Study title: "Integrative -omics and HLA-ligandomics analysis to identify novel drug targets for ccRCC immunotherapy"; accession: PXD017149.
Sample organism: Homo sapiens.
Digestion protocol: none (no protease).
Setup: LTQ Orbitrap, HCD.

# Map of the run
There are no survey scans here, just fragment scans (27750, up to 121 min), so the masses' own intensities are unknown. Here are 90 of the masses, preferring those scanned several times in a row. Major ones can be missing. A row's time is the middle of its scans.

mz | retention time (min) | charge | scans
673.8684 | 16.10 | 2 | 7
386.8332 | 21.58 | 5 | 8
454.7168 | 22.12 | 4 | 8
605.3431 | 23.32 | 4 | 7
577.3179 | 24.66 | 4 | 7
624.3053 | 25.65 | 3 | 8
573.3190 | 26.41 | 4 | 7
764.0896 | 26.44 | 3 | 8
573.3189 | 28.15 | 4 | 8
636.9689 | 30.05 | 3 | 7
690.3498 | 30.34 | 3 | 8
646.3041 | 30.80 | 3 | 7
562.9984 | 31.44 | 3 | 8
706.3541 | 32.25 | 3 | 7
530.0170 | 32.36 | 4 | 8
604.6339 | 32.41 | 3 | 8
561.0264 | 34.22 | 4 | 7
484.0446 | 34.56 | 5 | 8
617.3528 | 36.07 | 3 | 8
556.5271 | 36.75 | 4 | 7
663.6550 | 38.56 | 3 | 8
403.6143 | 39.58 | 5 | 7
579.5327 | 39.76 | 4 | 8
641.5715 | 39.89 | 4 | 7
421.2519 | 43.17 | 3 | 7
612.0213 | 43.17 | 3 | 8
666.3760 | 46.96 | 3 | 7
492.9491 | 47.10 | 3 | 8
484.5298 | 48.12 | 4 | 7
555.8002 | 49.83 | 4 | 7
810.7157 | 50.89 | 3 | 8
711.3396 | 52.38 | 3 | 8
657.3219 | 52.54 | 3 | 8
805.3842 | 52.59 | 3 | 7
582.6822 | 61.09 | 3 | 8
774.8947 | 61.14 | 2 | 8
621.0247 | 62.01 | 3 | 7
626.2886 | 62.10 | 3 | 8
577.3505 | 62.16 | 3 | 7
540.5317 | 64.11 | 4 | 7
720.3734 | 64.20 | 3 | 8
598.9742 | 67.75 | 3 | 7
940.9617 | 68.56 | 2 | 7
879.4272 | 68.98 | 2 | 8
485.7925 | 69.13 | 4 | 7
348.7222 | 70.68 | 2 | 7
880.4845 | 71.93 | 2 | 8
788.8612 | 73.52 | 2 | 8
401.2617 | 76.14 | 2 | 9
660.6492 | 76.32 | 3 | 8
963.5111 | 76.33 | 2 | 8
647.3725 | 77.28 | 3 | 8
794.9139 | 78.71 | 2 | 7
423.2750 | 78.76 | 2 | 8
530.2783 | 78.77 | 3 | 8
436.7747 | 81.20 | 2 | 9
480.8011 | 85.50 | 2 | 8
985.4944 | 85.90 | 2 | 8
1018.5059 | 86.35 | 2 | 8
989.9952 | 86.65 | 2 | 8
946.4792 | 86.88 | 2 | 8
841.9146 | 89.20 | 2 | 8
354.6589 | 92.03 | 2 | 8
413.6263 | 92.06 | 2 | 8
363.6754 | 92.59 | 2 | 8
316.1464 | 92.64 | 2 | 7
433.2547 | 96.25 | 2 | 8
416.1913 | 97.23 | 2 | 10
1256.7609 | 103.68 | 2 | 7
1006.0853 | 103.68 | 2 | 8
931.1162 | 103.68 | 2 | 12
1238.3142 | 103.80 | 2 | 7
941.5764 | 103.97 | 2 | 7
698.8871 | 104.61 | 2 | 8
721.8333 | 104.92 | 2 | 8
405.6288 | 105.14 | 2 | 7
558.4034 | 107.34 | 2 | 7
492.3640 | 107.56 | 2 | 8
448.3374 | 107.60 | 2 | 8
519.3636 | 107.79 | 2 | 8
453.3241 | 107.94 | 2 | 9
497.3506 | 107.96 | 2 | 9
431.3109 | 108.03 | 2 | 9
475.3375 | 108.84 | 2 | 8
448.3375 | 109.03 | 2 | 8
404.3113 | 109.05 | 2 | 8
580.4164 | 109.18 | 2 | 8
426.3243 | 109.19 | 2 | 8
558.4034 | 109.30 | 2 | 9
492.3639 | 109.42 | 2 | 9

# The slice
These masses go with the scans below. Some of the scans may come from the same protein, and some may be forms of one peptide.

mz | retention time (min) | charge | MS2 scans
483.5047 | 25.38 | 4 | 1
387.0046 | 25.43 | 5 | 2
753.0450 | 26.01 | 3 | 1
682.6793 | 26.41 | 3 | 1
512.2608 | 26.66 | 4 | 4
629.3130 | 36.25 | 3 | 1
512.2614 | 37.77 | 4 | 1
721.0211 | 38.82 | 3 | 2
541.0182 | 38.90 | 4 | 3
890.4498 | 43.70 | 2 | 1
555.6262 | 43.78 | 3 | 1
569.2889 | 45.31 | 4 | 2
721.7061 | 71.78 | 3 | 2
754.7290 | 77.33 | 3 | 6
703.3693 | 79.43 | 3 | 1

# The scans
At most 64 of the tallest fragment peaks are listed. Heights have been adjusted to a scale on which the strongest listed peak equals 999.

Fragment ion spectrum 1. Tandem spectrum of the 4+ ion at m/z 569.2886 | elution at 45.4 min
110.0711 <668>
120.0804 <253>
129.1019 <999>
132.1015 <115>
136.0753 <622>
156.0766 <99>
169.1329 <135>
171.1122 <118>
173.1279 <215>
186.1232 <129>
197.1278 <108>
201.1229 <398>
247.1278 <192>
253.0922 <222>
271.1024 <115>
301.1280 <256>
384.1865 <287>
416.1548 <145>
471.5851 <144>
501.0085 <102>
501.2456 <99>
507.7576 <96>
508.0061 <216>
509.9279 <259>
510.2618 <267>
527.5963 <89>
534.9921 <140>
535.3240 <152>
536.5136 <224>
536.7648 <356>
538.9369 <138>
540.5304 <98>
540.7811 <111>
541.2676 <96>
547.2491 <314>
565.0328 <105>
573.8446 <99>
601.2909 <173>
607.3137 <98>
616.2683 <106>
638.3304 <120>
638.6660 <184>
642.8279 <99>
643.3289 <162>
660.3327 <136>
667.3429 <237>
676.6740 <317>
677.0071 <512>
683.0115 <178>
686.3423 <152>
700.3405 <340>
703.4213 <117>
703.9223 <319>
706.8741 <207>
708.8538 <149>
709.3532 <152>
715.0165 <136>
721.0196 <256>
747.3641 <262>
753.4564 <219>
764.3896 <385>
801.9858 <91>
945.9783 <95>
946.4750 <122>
Interpretation: DIRSEYKRMYGKSLYHDI, 90%
From: Annexin A11 (ANXA11, P50995)
Assignments:
- 132.1015: y1 +I
- 247.1278: y2 +D
- 384.1865: y3 +H
- 547.2491: y4 +Y
- 660.3327: y5 +L
- 747.3641: y6 +S
- 540.5304: y17(4+)
- 601.2909: b5
- 700.3405: b11(2+)
- 764.3896: b12(2+) +K
- 509.9279: b12(3+)
- 538.9369: b13(3+) +S
- 945.9783: b15(2+) +LY
- 676.6740: b16(3+) +H
- 715.0165: b17(3+) +D
- 201.1229: a2
- 565.0328: parent-17(4+)
- 416.1548: int. YHD
- 501.2456: int. SLYH
- 110.0711: Imm-H
- 136.0753: Imm-Y
- 510.2618: b12(3+) iso1
- 540.7811: y17(4+) iso1
- 677.0071: b16(3+) iso1
- 946.4750: b15(2+) iso1

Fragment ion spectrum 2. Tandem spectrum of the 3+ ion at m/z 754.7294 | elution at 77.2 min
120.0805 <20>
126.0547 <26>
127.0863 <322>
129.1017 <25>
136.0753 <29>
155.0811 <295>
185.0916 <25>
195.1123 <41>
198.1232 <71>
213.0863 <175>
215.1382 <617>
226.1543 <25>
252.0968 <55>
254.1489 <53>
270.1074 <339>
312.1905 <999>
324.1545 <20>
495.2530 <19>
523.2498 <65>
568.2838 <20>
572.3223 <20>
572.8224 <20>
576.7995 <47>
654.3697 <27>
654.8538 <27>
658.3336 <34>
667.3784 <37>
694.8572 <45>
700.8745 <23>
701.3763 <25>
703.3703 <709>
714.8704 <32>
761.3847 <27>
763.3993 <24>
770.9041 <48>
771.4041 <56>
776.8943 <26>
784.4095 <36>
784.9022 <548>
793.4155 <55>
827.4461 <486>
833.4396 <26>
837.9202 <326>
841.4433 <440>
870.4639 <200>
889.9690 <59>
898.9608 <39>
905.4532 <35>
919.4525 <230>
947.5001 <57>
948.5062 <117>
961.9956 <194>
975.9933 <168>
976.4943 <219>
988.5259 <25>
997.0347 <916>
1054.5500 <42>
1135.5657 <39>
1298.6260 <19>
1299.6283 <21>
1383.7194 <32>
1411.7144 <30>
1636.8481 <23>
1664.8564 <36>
Interpretation: GPDPGVPAYRFVRFDYIPPV, 90%
From: Thrombospondin-2 (THBS2, P35442)
Assignments:
- 215.1382: y2 +PV
- 312.1905: y3 +P
- 703.3703: y6 +DYI
- 870.4639: y14(2+)
- 948.5062: y16(2+) +GV
- 997.0347: y17(2+) +P
- 1054.5500: y18(2+) +D
- 155.0811: b2 +GP
- 270.1074: b3 +D
- 523.2498: b6 +PGV
- 837.9202: b15(2+)
- 919.4525: b16(2+) +Y
- 975.9933: b17(2+) +I
- 988.5259: y8-18
- 495.2530: y8-17(2+)
- 252.0968: b3-18
- 771.4041: b14-18(2+)
- 127.0863: a2
- 185.0916: int. PD-28
- 195.1123: int. PP
- 213.0863: int. PD
- 254.1489: int. PGV
- 120.0805: Imm-F
- 136.0753: Imm-Y
- 976.4943: b17(2+) iso1

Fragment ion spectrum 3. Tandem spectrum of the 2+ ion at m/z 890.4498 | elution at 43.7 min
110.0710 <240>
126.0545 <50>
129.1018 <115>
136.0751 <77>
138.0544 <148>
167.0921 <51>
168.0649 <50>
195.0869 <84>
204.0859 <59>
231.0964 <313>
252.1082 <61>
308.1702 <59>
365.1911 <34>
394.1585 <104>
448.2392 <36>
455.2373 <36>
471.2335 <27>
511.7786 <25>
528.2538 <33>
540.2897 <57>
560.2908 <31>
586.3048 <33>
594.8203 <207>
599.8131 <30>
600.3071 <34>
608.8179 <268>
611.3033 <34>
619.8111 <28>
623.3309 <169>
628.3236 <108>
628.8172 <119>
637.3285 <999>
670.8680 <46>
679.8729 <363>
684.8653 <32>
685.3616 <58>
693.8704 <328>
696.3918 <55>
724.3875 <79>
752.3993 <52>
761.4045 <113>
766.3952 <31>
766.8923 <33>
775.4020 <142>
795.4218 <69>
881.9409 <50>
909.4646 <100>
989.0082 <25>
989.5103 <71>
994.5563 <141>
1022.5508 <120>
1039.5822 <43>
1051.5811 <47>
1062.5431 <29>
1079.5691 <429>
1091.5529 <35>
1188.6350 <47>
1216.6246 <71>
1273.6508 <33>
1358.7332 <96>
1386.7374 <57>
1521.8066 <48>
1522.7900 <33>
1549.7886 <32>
Interpretation: GPHRYIANLGHGLYPD, 98%
From: Uroporphyrinogen decarboxylase (UROD, P06132)
Assignments:
- 231.0964: y2 +PD
- 394.1585: y3 +Y
- 448.2392: b4
- 611.3033: b5 +Y
- 724.3875: b6 +I
- 795.4218: b7 +A
- 909.4646: b8 +N
- 455.2373: b8(2+)
- 1022.5508: b9 +L
- 511.7786: b9(2+)
- 1079.5691: b10 +G
- 540.2897: b10(2+)
- 1216.6246: b11 +H
- 608.8179: b11(2+)
- 1273.6508: b12 +G
- 637.3285: b12(2+)
- 1386.7374: b13 +L
- 693.8704: b13(2+)
- 1549.7886: b14 +Y
- 775.4020: b14(2+)
- 1062.5431: b10-17
- 599.8131: b11-18(2+)
- 600.3071: b11-17(2+)
- 628.3236: b12-18(2+)
- 628.8172: b12-17(2+)
- 684.8653: b13-18(2+)
- 685.3616: b13-17(2+)
- 766.3952: b14-18(2+)
- 766.8923: b14-17(2+)
- 696.3918: a6
- 994.5563: a9
- 1051.5811: a10
- 1188.6350: a11
- 1358.7332: a13
- 1521.8066: a14
- 881.9409: parent-17(2+)
- 167.0921: int. GH-28
- 195.0869: int. GH
- 252.1082: int. GHG
- 308.1702: int. LGH
- 365.1911: int. LGHG
- 471.2335: int. HGLY
- 110.0710: Imm-H
- 136.0751: Imm-Y

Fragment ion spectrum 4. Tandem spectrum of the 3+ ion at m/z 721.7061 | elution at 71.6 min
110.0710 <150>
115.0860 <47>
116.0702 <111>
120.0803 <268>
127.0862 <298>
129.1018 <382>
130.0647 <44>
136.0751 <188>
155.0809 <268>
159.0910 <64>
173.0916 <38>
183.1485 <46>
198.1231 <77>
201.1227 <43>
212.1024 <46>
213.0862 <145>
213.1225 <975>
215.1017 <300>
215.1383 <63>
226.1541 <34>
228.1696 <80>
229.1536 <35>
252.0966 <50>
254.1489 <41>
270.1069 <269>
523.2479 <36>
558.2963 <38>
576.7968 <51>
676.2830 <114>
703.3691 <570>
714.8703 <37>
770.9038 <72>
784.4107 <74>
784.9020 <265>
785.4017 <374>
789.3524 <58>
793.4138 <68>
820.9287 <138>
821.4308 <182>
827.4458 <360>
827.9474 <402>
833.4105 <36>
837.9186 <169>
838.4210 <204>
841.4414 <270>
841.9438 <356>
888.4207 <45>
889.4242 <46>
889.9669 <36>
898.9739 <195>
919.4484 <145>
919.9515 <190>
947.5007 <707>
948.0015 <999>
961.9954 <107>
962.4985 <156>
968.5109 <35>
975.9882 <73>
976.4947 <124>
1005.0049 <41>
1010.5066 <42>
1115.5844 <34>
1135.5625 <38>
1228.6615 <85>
Against scan 2, the neutral mass is about 99.07 Da lighter. The peaks in common include scan 2's b2, b3, b6, b15(2+), b16(2+) and b17(2+). Moved by the same mass, divided by the ion's charge: that scan's y2 to 116.0702 (y1 here), y3 to 213.1225 (y2 here), y14(2+) to 820.9287 (y13(2+) here), y16(2+) to 898.9739 (y15(2+) here), y17(2+) to 947.5007 (y16(2+) here).
Interpretation: GPDPGVPAYRFVRFDYIPP, 98%
From: Thrombospondin-2 (THBS2, P35442)
Assignments:
- 116.0702: y1 +P
- 213.1225: y2 +P
- 820.9287: y13(2+)
- 898.9739: y15(2+) +GV
- 947.5007: y16(2+) +P
- 1005.0049: y17(2+) +D
- 155.0809: b2 +GP
- 270.1069: b3 +D
- 523.2479: b6 +PGV
- 1010.5066: b10
- 837.9186: b15(2+)
- 919.4484: b16(2+) +Y
- 975.9882: b17(2+) +I
- 889.9669: y15-18(2+)
- 252.0966: b3-18
- 127.0862: a2
- 254.1489: int. PGV
- 120.0803: Imm-F
- 136.0751: Imm-Y
- 821.4308: y13(2+) iso1
- 838.4210: b15(2+) iso1
- 919.9515: b16(2+) iso1
- 948.0015: y16(2+) iso1
- 976.4947: b17(2+) iso1

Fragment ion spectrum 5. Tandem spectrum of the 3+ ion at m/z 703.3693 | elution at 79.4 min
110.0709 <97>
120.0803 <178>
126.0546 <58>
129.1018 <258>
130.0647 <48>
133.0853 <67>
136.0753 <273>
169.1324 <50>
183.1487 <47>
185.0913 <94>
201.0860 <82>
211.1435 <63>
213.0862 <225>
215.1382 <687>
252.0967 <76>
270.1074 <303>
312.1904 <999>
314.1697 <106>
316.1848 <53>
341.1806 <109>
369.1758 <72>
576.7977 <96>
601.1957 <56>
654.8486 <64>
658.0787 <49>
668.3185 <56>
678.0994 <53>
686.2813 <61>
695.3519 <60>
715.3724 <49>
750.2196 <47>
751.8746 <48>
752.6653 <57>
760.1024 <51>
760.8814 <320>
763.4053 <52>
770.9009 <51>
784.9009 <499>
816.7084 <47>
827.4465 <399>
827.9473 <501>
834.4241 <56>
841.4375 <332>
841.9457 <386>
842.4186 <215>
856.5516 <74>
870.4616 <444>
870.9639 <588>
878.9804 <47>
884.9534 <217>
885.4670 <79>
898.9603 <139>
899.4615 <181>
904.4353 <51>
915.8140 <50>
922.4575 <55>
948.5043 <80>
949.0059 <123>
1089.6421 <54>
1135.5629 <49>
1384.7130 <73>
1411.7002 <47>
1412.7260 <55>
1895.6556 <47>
Compared with scan 2, the neutral mass is about 154.08 Da lighter. Recurring here: that scan's y2, y3, y14(2+) and y16(2+). Shifted by that mass, divided by the ion's charge: that scan's b6 to 369.1758 (b4 here), b15(2+) to 760.8814 (b13(2+) here), b16(2+) to 842.4186 (b14(2+) here), b17(2+) to 898.9603 (b15(2+) here).
Interpretation: DPGVPAYRFVRFDYIPPV, 90%
From: Thrombospondin-2 (THBS2, P35442)
Assignments:
- 215.1382: y2 +PV
- 312.1904: y3 +P
- 870.4616: y14(2+)
- 948.5043: y16(2+) +GV
- 213.0862: b2 +DP
- 270.1074: b3 +G
- 369.1758: b4 +V
- 760.8814: b13(2+)
- 842.4186: b14(2+) +Y
- 898.9603: b15(2+) +I
- 252.0967: b3-18
- 751.8746: b13-18(2+)
- 185.0913: a2
- 341.1806: a4
- 183.1487: int. IP-28
- 211.1435: int. IP
- 120.0803: Imm-F
- 136.0753: Imm-Y
- 870.9639: y14(2+) iso1
- 899.4615: b15(2+) iso1
- 949.0059: y16(2+) iso1

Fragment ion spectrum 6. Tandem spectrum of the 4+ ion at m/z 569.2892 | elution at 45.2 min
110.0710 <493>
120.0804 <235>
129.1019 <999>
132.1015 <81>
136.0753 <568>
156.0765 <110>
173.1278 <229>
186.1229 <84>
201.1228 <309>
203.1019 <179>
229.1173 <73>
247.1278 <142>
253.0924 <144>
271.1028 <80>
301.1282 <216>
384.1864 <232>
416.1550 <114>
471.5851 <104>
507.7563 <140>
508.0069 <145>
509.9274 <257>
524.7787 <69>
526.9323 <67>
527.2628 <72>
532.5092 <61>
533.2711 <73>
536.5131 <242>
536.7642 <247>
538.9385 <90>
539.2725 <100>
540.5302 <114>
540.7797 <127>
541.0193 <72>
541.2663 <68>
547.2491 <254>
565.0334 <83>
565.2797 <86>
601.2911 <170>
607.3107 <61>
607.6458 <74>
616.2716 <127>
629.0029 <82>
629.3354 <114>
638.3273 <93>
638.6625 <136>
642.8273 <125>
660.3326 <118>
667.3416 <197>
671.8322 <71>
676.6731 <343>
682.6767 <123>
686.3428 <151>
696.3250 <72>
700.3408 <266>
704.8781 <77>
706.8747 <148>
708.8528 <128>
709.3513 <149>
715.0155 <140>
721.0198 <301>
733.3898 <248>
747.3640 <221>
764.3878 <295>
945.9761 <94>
Same precursor as scan 1 and at about the same time. Recurring here: scan 1's b17(3+), y1, y2, y3, y4, y5, y6 and y17(4+).
Interpretation: DIRSEYKRMYGKSLYHDI, 99%
From: Annexin A11 (ANXA11, P50995)
Assignments:
- 132.1015: y1 +I
- 247.1278: y2 +D
- 384.1864: y3 +H
- 547.2491: y4 +Y
- 660.3326: y5 +L
- 747.3640: y6 +S
- 682.6767: y16(3+)
- 540.5302: y17(4+) +I
- 229.1173: b2 +DI
- 601.2911: b5 +RSE
- 524.7787: b8(2+) +YKR
- 671.8322: b10(2+) +MY
- 700.3408: b11(2+) +G
- 764.3878: b12(2+) +K
- 509.9274: b12(3+)
- 538.9385: b13(3+) +S
- 945.9761: b15(2+) +LY
- 676.6731: b16(3+) +H
- 715.0155: b17(3+) +D
- 539.2725: y9-18(2+)
- 201.1228: a2
- 565.0334: parent-17(4+)
- 186.1229: int. GK
- 253.0924: int. HD
- 301.1282: int. YH
- 416.1550: int. YHD
- 110.0710: Imm-H
- 136.0753: Imm-Y
- 540.7797: y17(4+) iso1
- 565.2797: parent-17(4+) iso1

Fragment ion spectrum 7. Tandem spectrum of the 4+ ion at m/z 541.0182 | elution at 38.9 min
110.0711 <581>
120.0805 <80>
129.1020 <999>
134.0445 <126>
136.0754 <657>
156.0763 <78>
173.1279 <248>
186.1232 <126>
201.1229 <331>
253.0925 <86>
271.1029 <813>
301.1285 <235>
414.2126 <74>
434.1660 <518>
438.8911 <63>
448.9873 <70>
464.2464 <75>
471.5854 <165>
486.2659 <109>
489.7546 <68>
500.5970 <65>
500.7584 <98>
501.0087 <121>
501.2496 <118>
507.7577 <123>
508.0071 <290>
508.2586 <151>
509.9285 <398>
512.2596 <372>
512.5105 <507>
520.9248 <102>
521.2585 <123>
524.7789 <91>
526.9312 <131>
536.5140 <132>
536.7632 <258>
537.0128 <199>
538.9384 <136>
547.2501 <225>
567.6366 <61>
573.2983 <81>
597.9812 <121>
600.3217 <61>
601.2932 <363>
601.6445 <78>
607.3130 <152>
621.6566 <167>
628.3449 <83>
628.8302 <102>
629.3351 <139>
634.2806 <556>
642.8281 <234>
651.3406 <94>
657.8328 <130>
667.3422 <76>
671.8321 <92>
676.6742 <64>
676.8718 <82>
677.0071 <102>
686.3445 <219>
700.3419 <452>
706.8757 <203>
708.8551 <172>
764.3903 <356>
Compared with scan 1, this peptide measures about 113.08 Da lighter. Shared peaks include scan 1's b5, b11(2+), b12(2+), b12(3+), b13(3+) and b16(3+). Shifted by that mass: that scan's y2 to 134.0445 (y1 here), y3 to 271.1029 (y2 here), y4 to 434.1660 (y3 here), y5 to 547.2501 (y4 here), y6 to 634.2806 (y5 here).
Interpretation: DIRSEYKRMYGKSLYHD, 99%
From: Annexin A11 (ANXA11, P50995)
Assignments:
- 134.0445: y1 +D
- 271.1029: y2 +H
- 434.1660: y3 +Y
- 547.2501: y4 +L
- 634.2806: y5 +S
- 520.9248: y12(3+)
- 512.2596: y16(4+)
- 601.2932: b5
- 524.7789: b8(2+) +YKR
- 671.8321: b10(2+) +MY
- 700.3419: b11(2+) +G
- 764.3903: b12(2+) +K
- 509.9285: b12(3+)
- 538.9384: b13(3+) +S
- 676.6742: b16(3+) +LYH
- 253.0925: y2-18
- 201.1229: a2
- 573.2983: a5
- 536.5140: parent-18(4+)
- 536.7632: parent-17(4+)
- 186.1232: int. GK
- 301.1285: int. YH
- 414.2126: int. LYH
- 486.2659: int. IRSE
- 110.0711: Imm-H
- 136.0754: Imm-Y
- 512.5105: y16(4+) iso1
- 521.2585: y12(3+) iso1
- 537.0128: parent-17(4+) iso1
- 677.0071: b16(3+) iso1

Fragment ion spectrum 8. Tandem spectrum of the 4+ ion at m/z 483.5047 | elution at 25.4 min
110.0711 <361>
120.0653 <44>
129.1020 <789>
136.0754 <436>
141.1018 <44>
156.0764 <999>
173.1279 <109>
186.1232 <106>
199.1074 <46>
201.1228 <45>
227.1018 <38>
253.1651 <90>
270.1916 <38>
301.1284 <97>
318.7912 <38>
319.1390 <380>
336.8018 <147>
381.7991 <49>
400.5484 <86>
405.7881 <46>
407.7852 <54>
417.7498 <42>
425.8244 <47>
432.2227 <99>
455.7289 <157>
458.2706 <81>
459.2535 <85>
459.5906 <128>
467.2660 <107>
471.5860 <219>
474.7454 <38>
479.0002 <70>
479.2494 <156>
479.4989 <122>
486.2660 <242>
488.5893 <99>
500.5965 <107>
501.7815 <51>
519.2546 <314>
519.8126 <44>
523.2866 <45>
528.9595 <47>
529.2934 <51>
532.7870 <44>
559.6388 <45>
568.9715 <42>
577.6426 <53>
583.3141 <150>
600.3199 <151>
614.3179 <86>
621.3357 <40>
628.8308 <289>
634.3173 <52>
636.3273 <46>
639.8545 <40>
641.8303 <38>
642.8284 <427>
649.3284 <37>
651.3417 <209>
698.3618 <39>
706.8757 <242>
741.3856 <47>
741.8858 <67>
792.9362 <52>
Interpretation: IRSEYKRMYGKSLYH, 99%
From: Annexin A11 (ANXA11, P50995)
Assignments:
- 156.0764: y1 +H
- 319.1390: y2 +Y
- 432.2227: y3 +L
- 519.2546: y4 +S
- 270.1916: b2 +IR
- 486.2660: b4 +SE
- 649.3284: b5 +Y
- 467.2660: b7(2+) +KR
- 532.7870: b8(2+) +M
- 614.3179: b9(2+) +Y
- 642.8284: b10(2+) +G
- 706.8757: b11(2+) +K
- 471.5860: b11(3+)
- 500.5965: b12(3+) +S
- 301.1284: y2-18
- 253.1651: b2-17
- 634.3173: b10-17(2+)
- 698.3618: b11-17(2+)
- 741.3856: b12-18(2+)
- 458.2706: a4
- 621.3357: a5
- 479.0002: parent-18(4+)
- 479.2494: parent-17(4+)
- 173.1279: int. SL-28
- 186.1232: int. GK
- 201.1228: int. SL
- 110.0711: Imm-H
- 136.0754: Imm-Y
- 479.4989: parent-17(4+) iso1
- 741.8858: b12-18(2+) iso1

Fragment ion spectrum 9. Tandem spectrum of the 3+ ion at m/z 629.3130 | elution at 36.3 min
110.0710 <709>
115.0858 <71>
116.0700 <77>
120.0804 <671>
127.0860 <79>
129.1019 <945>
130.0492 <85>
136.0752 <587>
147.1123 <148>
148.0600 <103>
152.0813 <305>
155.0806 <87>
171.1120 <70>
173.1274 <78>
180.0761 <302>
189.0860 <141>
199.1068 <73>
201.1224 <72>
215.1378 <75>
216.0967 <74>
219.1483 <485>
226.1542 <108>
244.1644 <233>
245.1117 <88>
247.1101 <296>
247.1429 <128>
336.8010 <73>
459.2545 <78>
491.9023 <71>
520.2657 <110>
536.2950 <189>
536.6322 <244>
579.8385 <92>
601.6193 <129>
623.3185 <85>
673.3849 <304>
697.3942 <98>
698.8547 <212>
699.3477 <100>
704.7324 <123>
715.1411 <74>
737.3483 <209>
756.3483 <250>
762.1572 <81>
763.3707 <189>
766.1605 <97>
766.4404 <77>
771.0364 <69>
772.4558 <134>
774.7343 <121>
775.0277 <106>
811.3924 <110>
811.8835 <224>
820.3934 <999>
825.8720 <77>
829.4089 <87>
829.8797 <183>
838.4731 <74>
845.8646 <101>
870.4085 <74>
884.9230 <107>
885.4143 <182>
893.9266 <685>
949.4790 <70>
Interpretation: VFNEYQRMTGRDIEK, 90%
From: Annexin A11 (ANXA11, P50995)
Assignments:
- 147.1123: y1 +K
- 949.4790: y8
- 698.8547: y11(2+) +YQR
- 763.3707: y12(2+) +E
- 820.3934: y13(2+) +N
- 893.9266: y14(2+) +F
- 247.1429: b2 +VF
- 870.4085: b14(2+)
- 129.1019: y1-18
- 811.3924: y13-18(2+)
- 811.8835: y13-17(2+)
- 884.9230: y14-18(2+)
- 885.4143: y14-17(2+)
- 219.1483: a2
- 120.0804: Imm-F
- 136.0752: Imm-Y

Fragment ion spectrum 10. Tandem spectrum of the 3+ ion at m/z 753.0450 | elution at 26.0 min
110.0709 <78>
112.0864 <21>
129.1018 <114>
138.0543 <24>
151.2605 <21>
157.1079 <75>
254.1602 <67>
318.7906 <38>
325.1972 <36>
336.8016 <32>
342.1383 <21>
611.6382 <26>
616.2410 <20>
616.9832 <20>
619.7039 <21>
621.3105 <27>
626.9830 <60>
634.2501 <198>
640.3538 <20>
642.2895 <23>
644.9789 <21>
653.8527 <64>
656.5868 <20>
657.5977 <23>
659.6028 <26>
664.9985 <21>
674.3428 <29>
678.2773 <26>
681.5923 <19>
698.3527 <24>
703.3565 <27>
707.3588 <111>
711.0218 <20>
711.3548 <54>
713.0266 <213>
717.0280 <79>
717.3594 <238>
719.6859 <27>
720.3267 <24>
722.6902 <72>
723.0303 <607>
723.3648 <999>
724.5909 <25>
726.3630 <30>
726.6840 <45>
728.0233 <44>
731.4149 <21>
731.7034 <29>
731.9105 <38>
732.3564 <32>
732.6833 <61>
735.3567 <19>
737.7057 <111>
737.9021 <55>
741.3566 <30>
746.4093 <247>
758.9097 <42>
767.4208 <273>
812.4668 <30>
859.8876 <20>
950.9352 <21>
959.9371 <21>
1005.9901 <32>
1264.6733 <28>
Interpretation: none found

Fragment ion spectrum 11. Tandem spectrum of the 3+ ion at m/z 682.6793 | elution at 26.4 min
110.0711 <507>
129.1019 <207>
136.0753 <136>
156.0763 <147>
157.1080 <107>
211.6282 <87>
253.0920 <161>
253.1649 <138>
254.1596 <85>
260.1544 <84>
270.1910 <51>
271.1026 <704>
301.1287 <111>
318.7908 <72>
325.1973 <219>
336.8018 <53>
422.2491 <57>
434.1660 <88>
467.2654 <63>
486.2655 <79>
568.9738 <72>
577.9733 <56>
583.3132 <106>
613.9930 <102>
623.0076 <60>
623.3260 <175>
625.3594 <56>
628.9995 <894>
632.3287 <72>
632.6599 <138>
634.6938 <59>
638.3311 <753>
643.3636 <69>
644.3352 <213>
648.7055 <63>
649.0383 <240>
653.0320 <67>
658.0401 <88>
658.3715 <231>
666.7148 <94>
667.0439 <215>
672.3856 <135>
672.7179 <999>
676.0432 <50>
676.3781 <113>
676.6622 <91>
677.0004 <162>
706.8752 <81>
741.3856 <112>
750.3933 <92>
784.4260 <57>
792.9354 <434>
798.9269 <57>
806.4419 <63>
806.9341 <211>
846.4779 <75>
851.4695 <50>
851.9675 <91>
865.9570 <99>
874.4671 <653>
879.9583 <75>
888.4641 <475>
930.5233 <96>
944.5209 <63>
Compared with scan 8, the neutral mass is about 115.03 Da heavier. Shared peaks include that scan's b2, b4, b7(2+) and b11(2+). Shifted by that mass: that scan's y1 to 271.1026 (y2 here), y2 to 434.1660 (y3 here).
Interpretation: IRSEYKRMYGKSLYHD, 90%
From: Annexin A11 (ANXA11, P50995)
Assignments:
- 271.1026: y2 +HD
- 434.1660: y3 +Y
- 270.1910: b2 +IR
- 486.2655: b4 +SE
- 467.2654: b7(2+) +YKR
- 706.8752: b11(2+)
- 750.3933: b12(2+) +S
- 806.9341: b13(2+) +L
- 888.4641: b14(2+) +Y
- 253.0920: y2-18
- 253.1649: b2-17
- 741.3856: b12-18(2+)
- 879.9583: b14-17(2+)
- 677.0004: parent-17(3+)
- 110.0711: Imm-H
- 136.0753: Imm-Y

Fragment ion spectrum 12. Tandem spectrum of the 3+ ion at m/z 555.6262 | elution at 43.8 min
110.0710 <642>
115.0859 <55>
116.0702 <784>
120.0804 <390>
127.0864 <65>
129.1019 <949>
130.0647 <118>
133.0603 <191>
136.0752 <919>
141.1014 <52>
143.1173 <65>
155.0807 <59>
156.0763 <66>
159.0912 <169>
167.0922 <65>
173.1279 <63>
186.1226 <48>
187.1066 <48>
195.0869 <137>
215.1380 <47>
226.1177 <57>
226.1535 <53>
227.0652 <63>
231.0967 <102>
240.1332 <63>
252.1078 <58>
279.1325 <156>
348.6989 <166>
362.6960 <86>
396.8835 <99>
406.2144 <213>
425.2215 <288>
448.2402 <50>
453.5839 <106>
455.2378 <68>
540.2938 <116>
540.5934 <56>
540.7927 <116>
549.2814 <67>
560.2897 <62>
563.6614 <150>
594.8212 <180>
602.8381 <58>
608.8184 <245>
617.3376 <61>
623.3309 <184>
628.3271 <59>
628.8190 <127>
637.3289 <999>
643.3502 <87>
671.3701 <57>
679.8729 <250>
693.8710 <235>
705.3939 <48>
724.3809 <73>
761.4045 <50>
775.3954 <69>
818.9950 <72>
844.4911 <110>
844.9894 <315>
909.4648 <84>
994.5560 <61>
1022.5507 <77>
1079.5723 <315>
Against scan 3, the neutral mass is about 115.03 Da lighter. The peaks in common include scan 3's b8(2+), b9, b10, b10(2+), b11(2+), b12(2+), b13(2+) and b14(2+). Moved by the same mass: scan 3's y2 to 116.0702 (y1 here), y3 to 279.1325 (y2 here).
Interpretation: GPHRYIANLGHGLYP, 99%
From: Uroporphyrinogen decarboxylase (UROD, P06132)
Assignments:
- 116.0702: y1 +P
- 279.1325: y2 +Y
- 155.0807: b2 +GP
- 448.2402: b4 +HR
- 724.3809: b6 +YI
- 362.6960: b6(2+)
- 909.4648: b8 +AN
- 455.2378: b8(2+)
- 1022.5507: b9 +L
- 1079.5723: b10 +G
- 540.2938: b10(2+)
- 608.8184: b11(2+) +H
- 637.3289: b12(2+) +G
- 693.8710: b13(2+) +L
- 775.3954: b14(2+) +Y
- 628.3271: b12-18(2+)
- 628.8190: b12-17(2+)
- 127.0864: a2
- 994.5560: a9
- 167.0922: int. GH-28
- 195.0869: int. GH
- 252.1078: int. GHG
- 110.0710: Imm-H
- 136.0752: Imm-Y
- 540.7927: b10(2+) iso1

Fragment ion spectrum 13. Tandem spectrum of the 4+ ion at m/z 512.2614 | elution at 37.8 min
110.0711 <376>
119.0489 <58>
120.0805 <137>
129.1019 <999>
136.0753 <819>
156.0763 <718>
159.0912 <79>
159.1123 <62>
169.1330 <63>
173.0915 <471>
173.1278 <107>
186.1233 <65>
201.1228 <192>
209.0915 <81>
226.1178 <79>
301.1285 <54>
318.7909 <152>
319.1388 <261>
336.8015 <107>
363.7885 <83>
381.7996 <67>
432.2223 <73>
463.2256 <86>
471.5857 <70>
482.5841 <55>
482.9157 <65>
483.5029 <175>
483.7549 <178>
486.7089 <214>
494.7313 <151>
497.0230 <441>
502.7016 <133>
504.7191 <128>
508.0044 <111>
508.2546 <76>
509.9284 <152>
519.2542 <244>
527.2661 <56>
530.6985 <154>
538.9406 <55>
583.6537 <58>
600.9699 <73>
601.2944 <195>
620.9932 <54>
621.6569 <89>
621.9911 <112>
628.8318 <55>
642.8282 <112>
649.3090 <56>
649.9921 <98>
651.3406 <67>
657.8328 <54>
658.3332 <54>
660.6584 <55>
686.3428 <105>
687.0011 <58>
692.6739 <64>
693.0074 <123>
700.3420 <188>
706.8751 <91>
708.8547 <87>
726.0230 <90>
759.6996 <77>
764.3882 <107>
Against scan 8, this peptide measures about 115.03 Da heavier. Shared peaks include scan 8's y1, y2, y3 and y4. Moved by the same mass, divided by the ion's charge: that scan's b4 to 601.2944 (b5 here), b10(2+) to 700.3420 (b11(2+) here), b11(2+) to 764.3882 (b12(2+) here), b11(3+) to 509.9284 (b12(3+) here), b12(3+) to 538.9406 (b13(3+) here).
Interpretation: DIRSEYKRMYGKSLYH, 90%
From: Annexin A11 (ANXA11, P50995)
Assignments:
- 156.0763: y1 +H
- 319.1388: y2 +Y
- 432.2223: y3 +L
- 519.2542: y4 +S
- 482.5841: y11(3+)
- 483.5029: y15(4+)
- 601.2944: b5
- 700.3420: b11(2+)
- 764.3882: b12(2+) +K
- 509.9284: b12(3+)
- 538.9406: b13(3+) +S
- 301.1285: y2-18
- 201.1228: a2
- 508.0044: parent-17(4+)
- 110.0711: Imm-H
- 136.0753: Imm-Y
- 482.9157: y11(3+) iso1
- 483.7549: y15(4+) iso1
- 508.2546: parent-17(4+) iso1

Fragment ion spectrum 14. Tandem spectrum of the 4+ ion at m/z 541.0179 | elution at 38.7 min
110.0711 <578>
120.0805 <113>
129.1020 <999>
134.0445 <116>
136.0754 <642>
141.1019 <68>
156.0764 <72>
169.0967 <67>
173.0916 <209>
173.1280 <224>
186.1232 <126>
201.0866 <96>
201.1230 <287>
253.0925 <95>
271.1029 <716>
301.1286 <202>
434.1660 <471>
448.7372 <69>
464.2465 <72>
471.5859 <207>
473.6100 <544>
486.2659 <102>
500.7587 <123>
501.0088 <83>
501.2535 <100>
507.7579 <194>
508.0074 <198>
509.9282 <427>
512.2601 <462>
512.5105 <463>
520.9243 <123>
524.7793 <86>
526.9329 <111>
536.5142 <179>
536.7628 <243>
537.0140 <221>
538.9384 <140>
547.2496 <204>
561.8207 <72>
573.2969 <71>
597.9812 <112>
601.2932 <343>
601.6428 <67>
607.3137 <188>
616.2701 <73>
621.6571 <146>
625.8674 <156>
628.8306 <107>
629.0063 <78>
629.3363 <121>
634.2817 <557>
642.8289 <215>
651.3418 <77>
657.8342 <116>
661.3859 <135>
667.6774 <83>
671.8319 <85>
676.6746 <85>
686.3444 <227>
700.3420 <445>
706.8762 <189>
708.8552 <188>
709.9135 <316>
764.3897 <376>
Same precursor as scan 7 and at about the same time. Recurring here: that scan's b16(3+), y1, y2, y3, y4, y5, y12(3+) and y16(4+).
Interpretation: DIRSEYKRMYGKSLYHD, 99%
From: Annexin A11 (ANXA11, P50995)
Assignments:
- 134.0445: y1 +D
- 271.1029: y2 +H
- 434.1660: y3 +Y
- 547.2496: y4 +L
- 634.2817: y5 +S
- 520.9243: y12(3+)
- 512.2601: y16(4+)
- 601.2932: b5
- 524.7793: b8(2+) +YKR
- 671.8319: b10(2+) +MY
- 700.3420: b11(2+) +G
- 764.3897: b12(2+) +K
- 509.9282: b12(3+)
- 538.9384: b13(3+) +S
- 676.6746: b16(3+) +LYH
- 253.0925: y2-18
- 616.2701: y5-18
- 201.1230: a2
- 573.2969: a5
- 536.5142: parent-18(4+)
- 536.7628: parent-17(4+)
- 186.1232: int. GK
- 301.1286: int. YH
- 486.2659: int. IRSE
- 110.0711: Imm-H
- 136.0754: Imm-Y
- 512.5105: y16(4+) iso1
- 537.0140: parent-17(4+) iso1

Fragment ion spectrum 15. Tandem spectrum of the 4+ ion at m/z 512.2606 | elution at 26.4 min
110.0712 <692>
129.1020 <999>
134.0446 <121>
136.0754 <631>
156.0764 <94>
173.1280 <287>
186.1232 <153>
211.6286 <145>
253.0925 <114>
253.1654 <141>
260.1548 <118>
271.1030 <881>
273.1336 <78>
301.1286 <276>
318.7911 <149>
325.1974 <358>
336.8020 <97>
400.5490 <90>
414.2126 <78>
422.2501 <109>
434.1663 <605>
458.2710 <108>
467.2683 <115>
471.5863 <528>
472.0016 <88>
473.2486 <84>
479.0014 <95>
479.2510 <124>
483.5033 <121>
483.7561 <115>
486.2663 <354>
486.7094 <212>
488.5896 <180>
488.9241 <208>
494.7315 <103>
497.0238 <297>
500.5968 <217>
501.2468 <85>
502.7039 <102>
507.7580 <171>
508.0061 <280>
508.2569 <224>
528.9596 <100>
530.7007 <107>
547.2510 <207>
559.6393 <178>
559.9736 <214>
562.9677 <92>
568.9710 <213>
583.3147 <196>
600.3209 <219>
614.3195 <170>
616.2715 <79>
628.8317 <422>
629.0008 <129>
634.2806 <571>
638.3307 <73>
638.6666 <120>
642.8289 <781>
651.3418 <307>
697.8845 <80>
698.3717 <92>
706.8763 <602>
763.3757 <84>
Same neutral mass as scan 11, in a different charge state and at about the same time. Shared peaks include scan 11's b4, b7(2+), b11(2+), y2 and y3.
Interpretation: IRSEYKRMYGKSLYHD, 99%
From: Annexin A11 (ANXA11, P50995)
Assignments:
- 134.0446: y1 +D
- 271.1030: y2 +H
- 434.1663: y3 +Y
- 547.2510: y4 +L
- 634.2806: y5 +S
- 486.2663: b4
- 467.2683: b7(2+) +YKR
- 614.3195: b9(2+) +MY
- 642.8289: b10(2+) +G
- 706.8763: b11(2+) +K
- 471.5863: b11(3+)
- 500.5968: b12(3+) +S
- 638.3307: b15(3+) +LYH
- 253.0925: y2-18
- 616.2715: y5-18
- 253.1654: b2-17
- 458.2710: a4
- 507.7580: parent-18(4+)
- 508.0061: parent-17(4+)
- 186.1232: int. GK
- 273.1336: int. YH-28
- 301.1286: int. YH
- 414.2126: int. LYH
- 501.2468: int. SLYH
- 110.0712: Imm-H
- 136.0754: Imm-Y
- 508.2569: parent-17(4+) iso1
- 638.6666: b15(3+) iso1

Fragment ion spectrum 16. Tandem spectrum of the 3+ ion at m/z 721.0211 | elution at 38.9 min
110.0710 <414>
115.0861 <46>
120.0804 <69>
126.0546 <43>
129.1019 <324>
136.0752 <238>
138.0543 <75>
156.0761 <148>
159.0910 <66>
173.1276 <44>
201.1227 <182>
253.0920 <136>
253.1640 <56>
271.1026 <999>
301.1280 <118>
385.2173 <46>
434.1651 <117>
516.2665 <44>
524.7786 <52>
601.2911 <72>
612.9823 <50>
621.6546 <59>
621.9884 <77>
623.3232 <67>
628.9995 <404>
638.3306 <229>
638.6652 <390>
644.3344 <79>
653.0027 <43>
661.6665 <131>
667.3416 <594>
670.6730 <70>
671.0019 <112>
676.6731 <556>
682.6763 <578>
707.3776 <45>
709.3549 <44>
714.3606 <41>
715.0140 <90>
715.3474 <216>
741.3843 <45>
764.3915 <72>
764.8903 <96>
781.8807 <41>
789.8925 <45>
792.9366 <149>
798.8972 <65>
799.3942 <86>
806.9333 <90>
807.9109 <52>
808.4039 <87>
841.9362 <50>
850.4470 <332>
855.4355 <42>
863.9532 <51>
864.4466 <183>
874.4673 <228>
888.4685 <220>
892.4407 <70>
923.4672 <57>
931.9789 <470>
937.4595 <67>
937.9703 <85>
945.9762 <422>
Same neutral mass as scan 14, in a different charge state and at about the same time. The peaks in common include that scan's b5, b8(2+), b12(2+), y2 and y3.
Interpretation: DIRSEYKRMYGKSLYHD, 99%
From: Annexin A11 (ANXA11, P50995)
Assignments:
- 271.1026: y2 +HD
- 434.1651: y3 +Y
- 682.6763: y16(3+)
- 385.2173: b3 +DIR
- 601.2911: b5 +SE
- 892.4407: b7 +YK
- 524.7786: b8(2+) +R
- 764.3915: b12(2+)
- 807.9109: b13(2+) +S
- 864.4466: b14(2+) +L
- 945.9762: b15(2+) +Y
- 253.0920: y2-18
- 516.2665: b8-17(2+)
- 798.8972: b13-18(2+)
- 799.3942: b13-17(2+)
- 855.4355: b14-18(2+)
- 937.4595: b15-17(2+)
- 201.1227: a2
- 715.0140: parent-18(3+)
- 715.3474: parent-17(3+)
- 110.0710: Imm-H
- 136.0752: Imm-Y
- 764.8903: b12(2+) iso1

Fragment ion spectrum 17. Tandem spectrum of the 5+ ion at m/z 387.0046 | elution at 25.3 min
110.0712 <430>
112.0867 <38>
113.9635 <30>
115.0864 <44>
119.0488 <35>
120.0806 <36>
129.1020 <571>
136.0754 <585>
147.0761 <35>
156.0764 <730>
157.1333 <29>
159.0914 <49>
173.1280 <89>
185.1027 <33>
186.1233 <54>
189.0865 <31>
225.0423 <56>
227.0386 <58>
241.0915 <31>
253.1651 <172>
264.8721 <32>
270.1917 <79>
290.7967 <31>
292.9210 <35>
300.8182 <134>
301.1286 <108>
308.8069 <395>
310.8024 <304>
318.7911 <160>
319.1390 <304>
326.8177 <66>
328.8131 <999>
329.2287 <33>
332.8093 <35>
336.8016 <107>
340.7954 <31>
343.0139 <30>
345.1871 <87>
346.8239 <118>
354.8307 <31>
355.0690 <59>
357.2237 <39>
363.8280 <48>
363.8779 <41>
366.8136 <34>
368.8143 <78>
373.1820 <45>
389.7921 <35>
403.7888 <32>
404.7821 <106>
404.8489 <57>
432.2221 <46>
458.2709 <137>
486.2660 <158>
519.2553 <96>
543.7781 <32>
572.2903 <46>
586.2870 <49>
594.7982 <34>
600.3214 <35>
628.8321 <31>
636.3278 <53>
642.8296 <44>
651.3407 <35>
Same neutral mass as scan 8, at another charge and at about the same time. The peaks in common include scan 8's b2, b4, b10(2+), y1, y2, y3 and y4.
Interpretation: IRSEYKRMYGKSLYH, 99%
From: Annexin A11 (ANXA11, P50995)
Assignments:
- 156.0764: y1 +H
- 319.1390: y2 +Y
- 432.2221: y3 +L
- 519.2553: y4 +S
- 270.1917: b2 +IR
- 357.2237: b3 +S
- 486.2660: b4 +E
- 642.8296: b10(2+)
- 301.1286: y2-18
- 253.1651: b2-17
- 329.2287: a3
- 458.2709: a4
- 373.1820: int. RSE
- 110.0712: Imm-H
- 112.0867: Imm-R-17
- 136.0754: Imm-Y

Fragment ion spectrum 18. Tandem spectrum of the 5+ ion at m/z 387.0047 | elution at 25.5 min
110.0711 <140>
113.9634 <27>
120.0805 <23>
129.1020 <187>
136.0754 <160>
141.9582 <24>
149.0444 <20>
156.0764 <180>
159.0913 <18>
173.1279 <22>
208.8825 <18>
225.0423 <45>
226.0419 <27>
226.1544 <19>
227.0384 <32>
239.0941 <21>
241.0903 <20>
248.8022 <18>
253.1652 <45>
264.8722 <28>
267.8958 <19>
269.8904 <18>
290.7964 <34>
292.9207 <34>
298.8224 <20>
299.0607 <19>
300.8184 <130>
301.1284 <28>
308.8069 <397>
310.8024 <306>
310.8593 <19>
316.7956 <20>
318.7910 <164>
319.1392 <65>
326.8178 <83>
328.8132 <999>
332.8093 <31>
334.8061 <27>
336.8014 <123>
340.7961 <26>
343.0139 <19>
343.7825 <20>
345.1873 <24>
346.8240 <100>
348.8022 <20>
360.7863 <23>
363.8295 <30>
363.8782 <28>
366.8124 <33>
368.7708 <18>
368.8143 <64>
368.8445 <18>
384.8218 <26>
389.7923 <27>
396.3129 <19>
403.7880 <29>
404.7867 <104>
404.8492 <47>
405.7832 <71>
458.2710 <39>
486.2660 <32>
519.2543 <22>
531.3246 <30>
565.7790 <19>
Same precursor as scan 17 and at about the same time. The peaks in common include scan 17's b4, y1, y2 and y4.
Interpretation: IRSEYKRMYGKSLYH, 90%
From: Annexin A11 (ANXA11, P50995)
Assignments:
- 156.0764: y1 +H
- 319.1392: y2 +Y
- 519.2543: y4 +SL
- 486.2660: b4
- 301.1284: y2-18
- 253.1652: b2-17
- 458.2710: a4
- 110.0711: Imm-H
- 136.0754: Imm-Y

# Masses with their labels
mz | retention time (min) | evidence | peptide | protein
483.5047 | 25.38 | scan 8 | IRSEYKRMYGKSLYH | ANXA11
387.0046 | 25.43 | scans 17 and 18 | IRSEYKRMYGKSLYH | ANXA11
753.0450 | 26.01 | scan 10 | unlabelled | -
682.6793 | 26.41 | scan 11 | IRSEYKRMYGKSLYHD | ANXA11
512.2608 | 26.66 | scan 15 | IRSEYKRMYGKSLYHD | ANXA11
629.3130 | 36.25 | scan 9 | VFNEYQRMTGRDIEK | ANXA11
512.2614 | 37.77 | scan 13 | DIRSEYKRMYGKSLYH | ANXA11
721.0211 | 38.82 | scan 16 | DIRSEYKRMYGKSLYHD | ANXA11
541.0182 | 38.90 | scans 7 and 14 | DIRSEYKRMYGKSLYHD | ANXA11
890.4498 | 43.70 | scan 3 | GPHRYIANLGHGLYPD | UROD
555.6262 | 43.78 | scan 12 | GPHRYIANLGHGLYP | UROD
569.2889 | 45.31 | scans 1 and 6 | DIRSEYKRMYGKSLYHDI | ANXA11
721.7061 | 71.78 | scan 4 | GPDPGVPAYRFVRFDYIPP | THBS2
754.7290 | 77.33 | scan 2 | GPDPGVPAYRFVRFDYIPPV | THBS2
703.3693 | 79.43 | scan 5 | DPGVPAYRFVRFDYIPPV | THBS2

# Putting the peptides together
- Scans 1, 6, 7, 8, 9, 11, 13, 14, 15, 16, 17 and 18: 6 peptides of Annexin A11 (ANXA11, P50995). These scans cover residues 394-408 and 468-485 of its 505 residues.
- Scans 2, 4 and 5: 3 peptides of Thrombospondin-2 (THBS2, P35442). These scans cover residues 47-66 of its 1172 residues.
- Scans 3 and 12: 2 peptides of Uroporphyrinogen decarboxylase (UROD, P06132). These scans cover residues 329-344 of its 367 residues.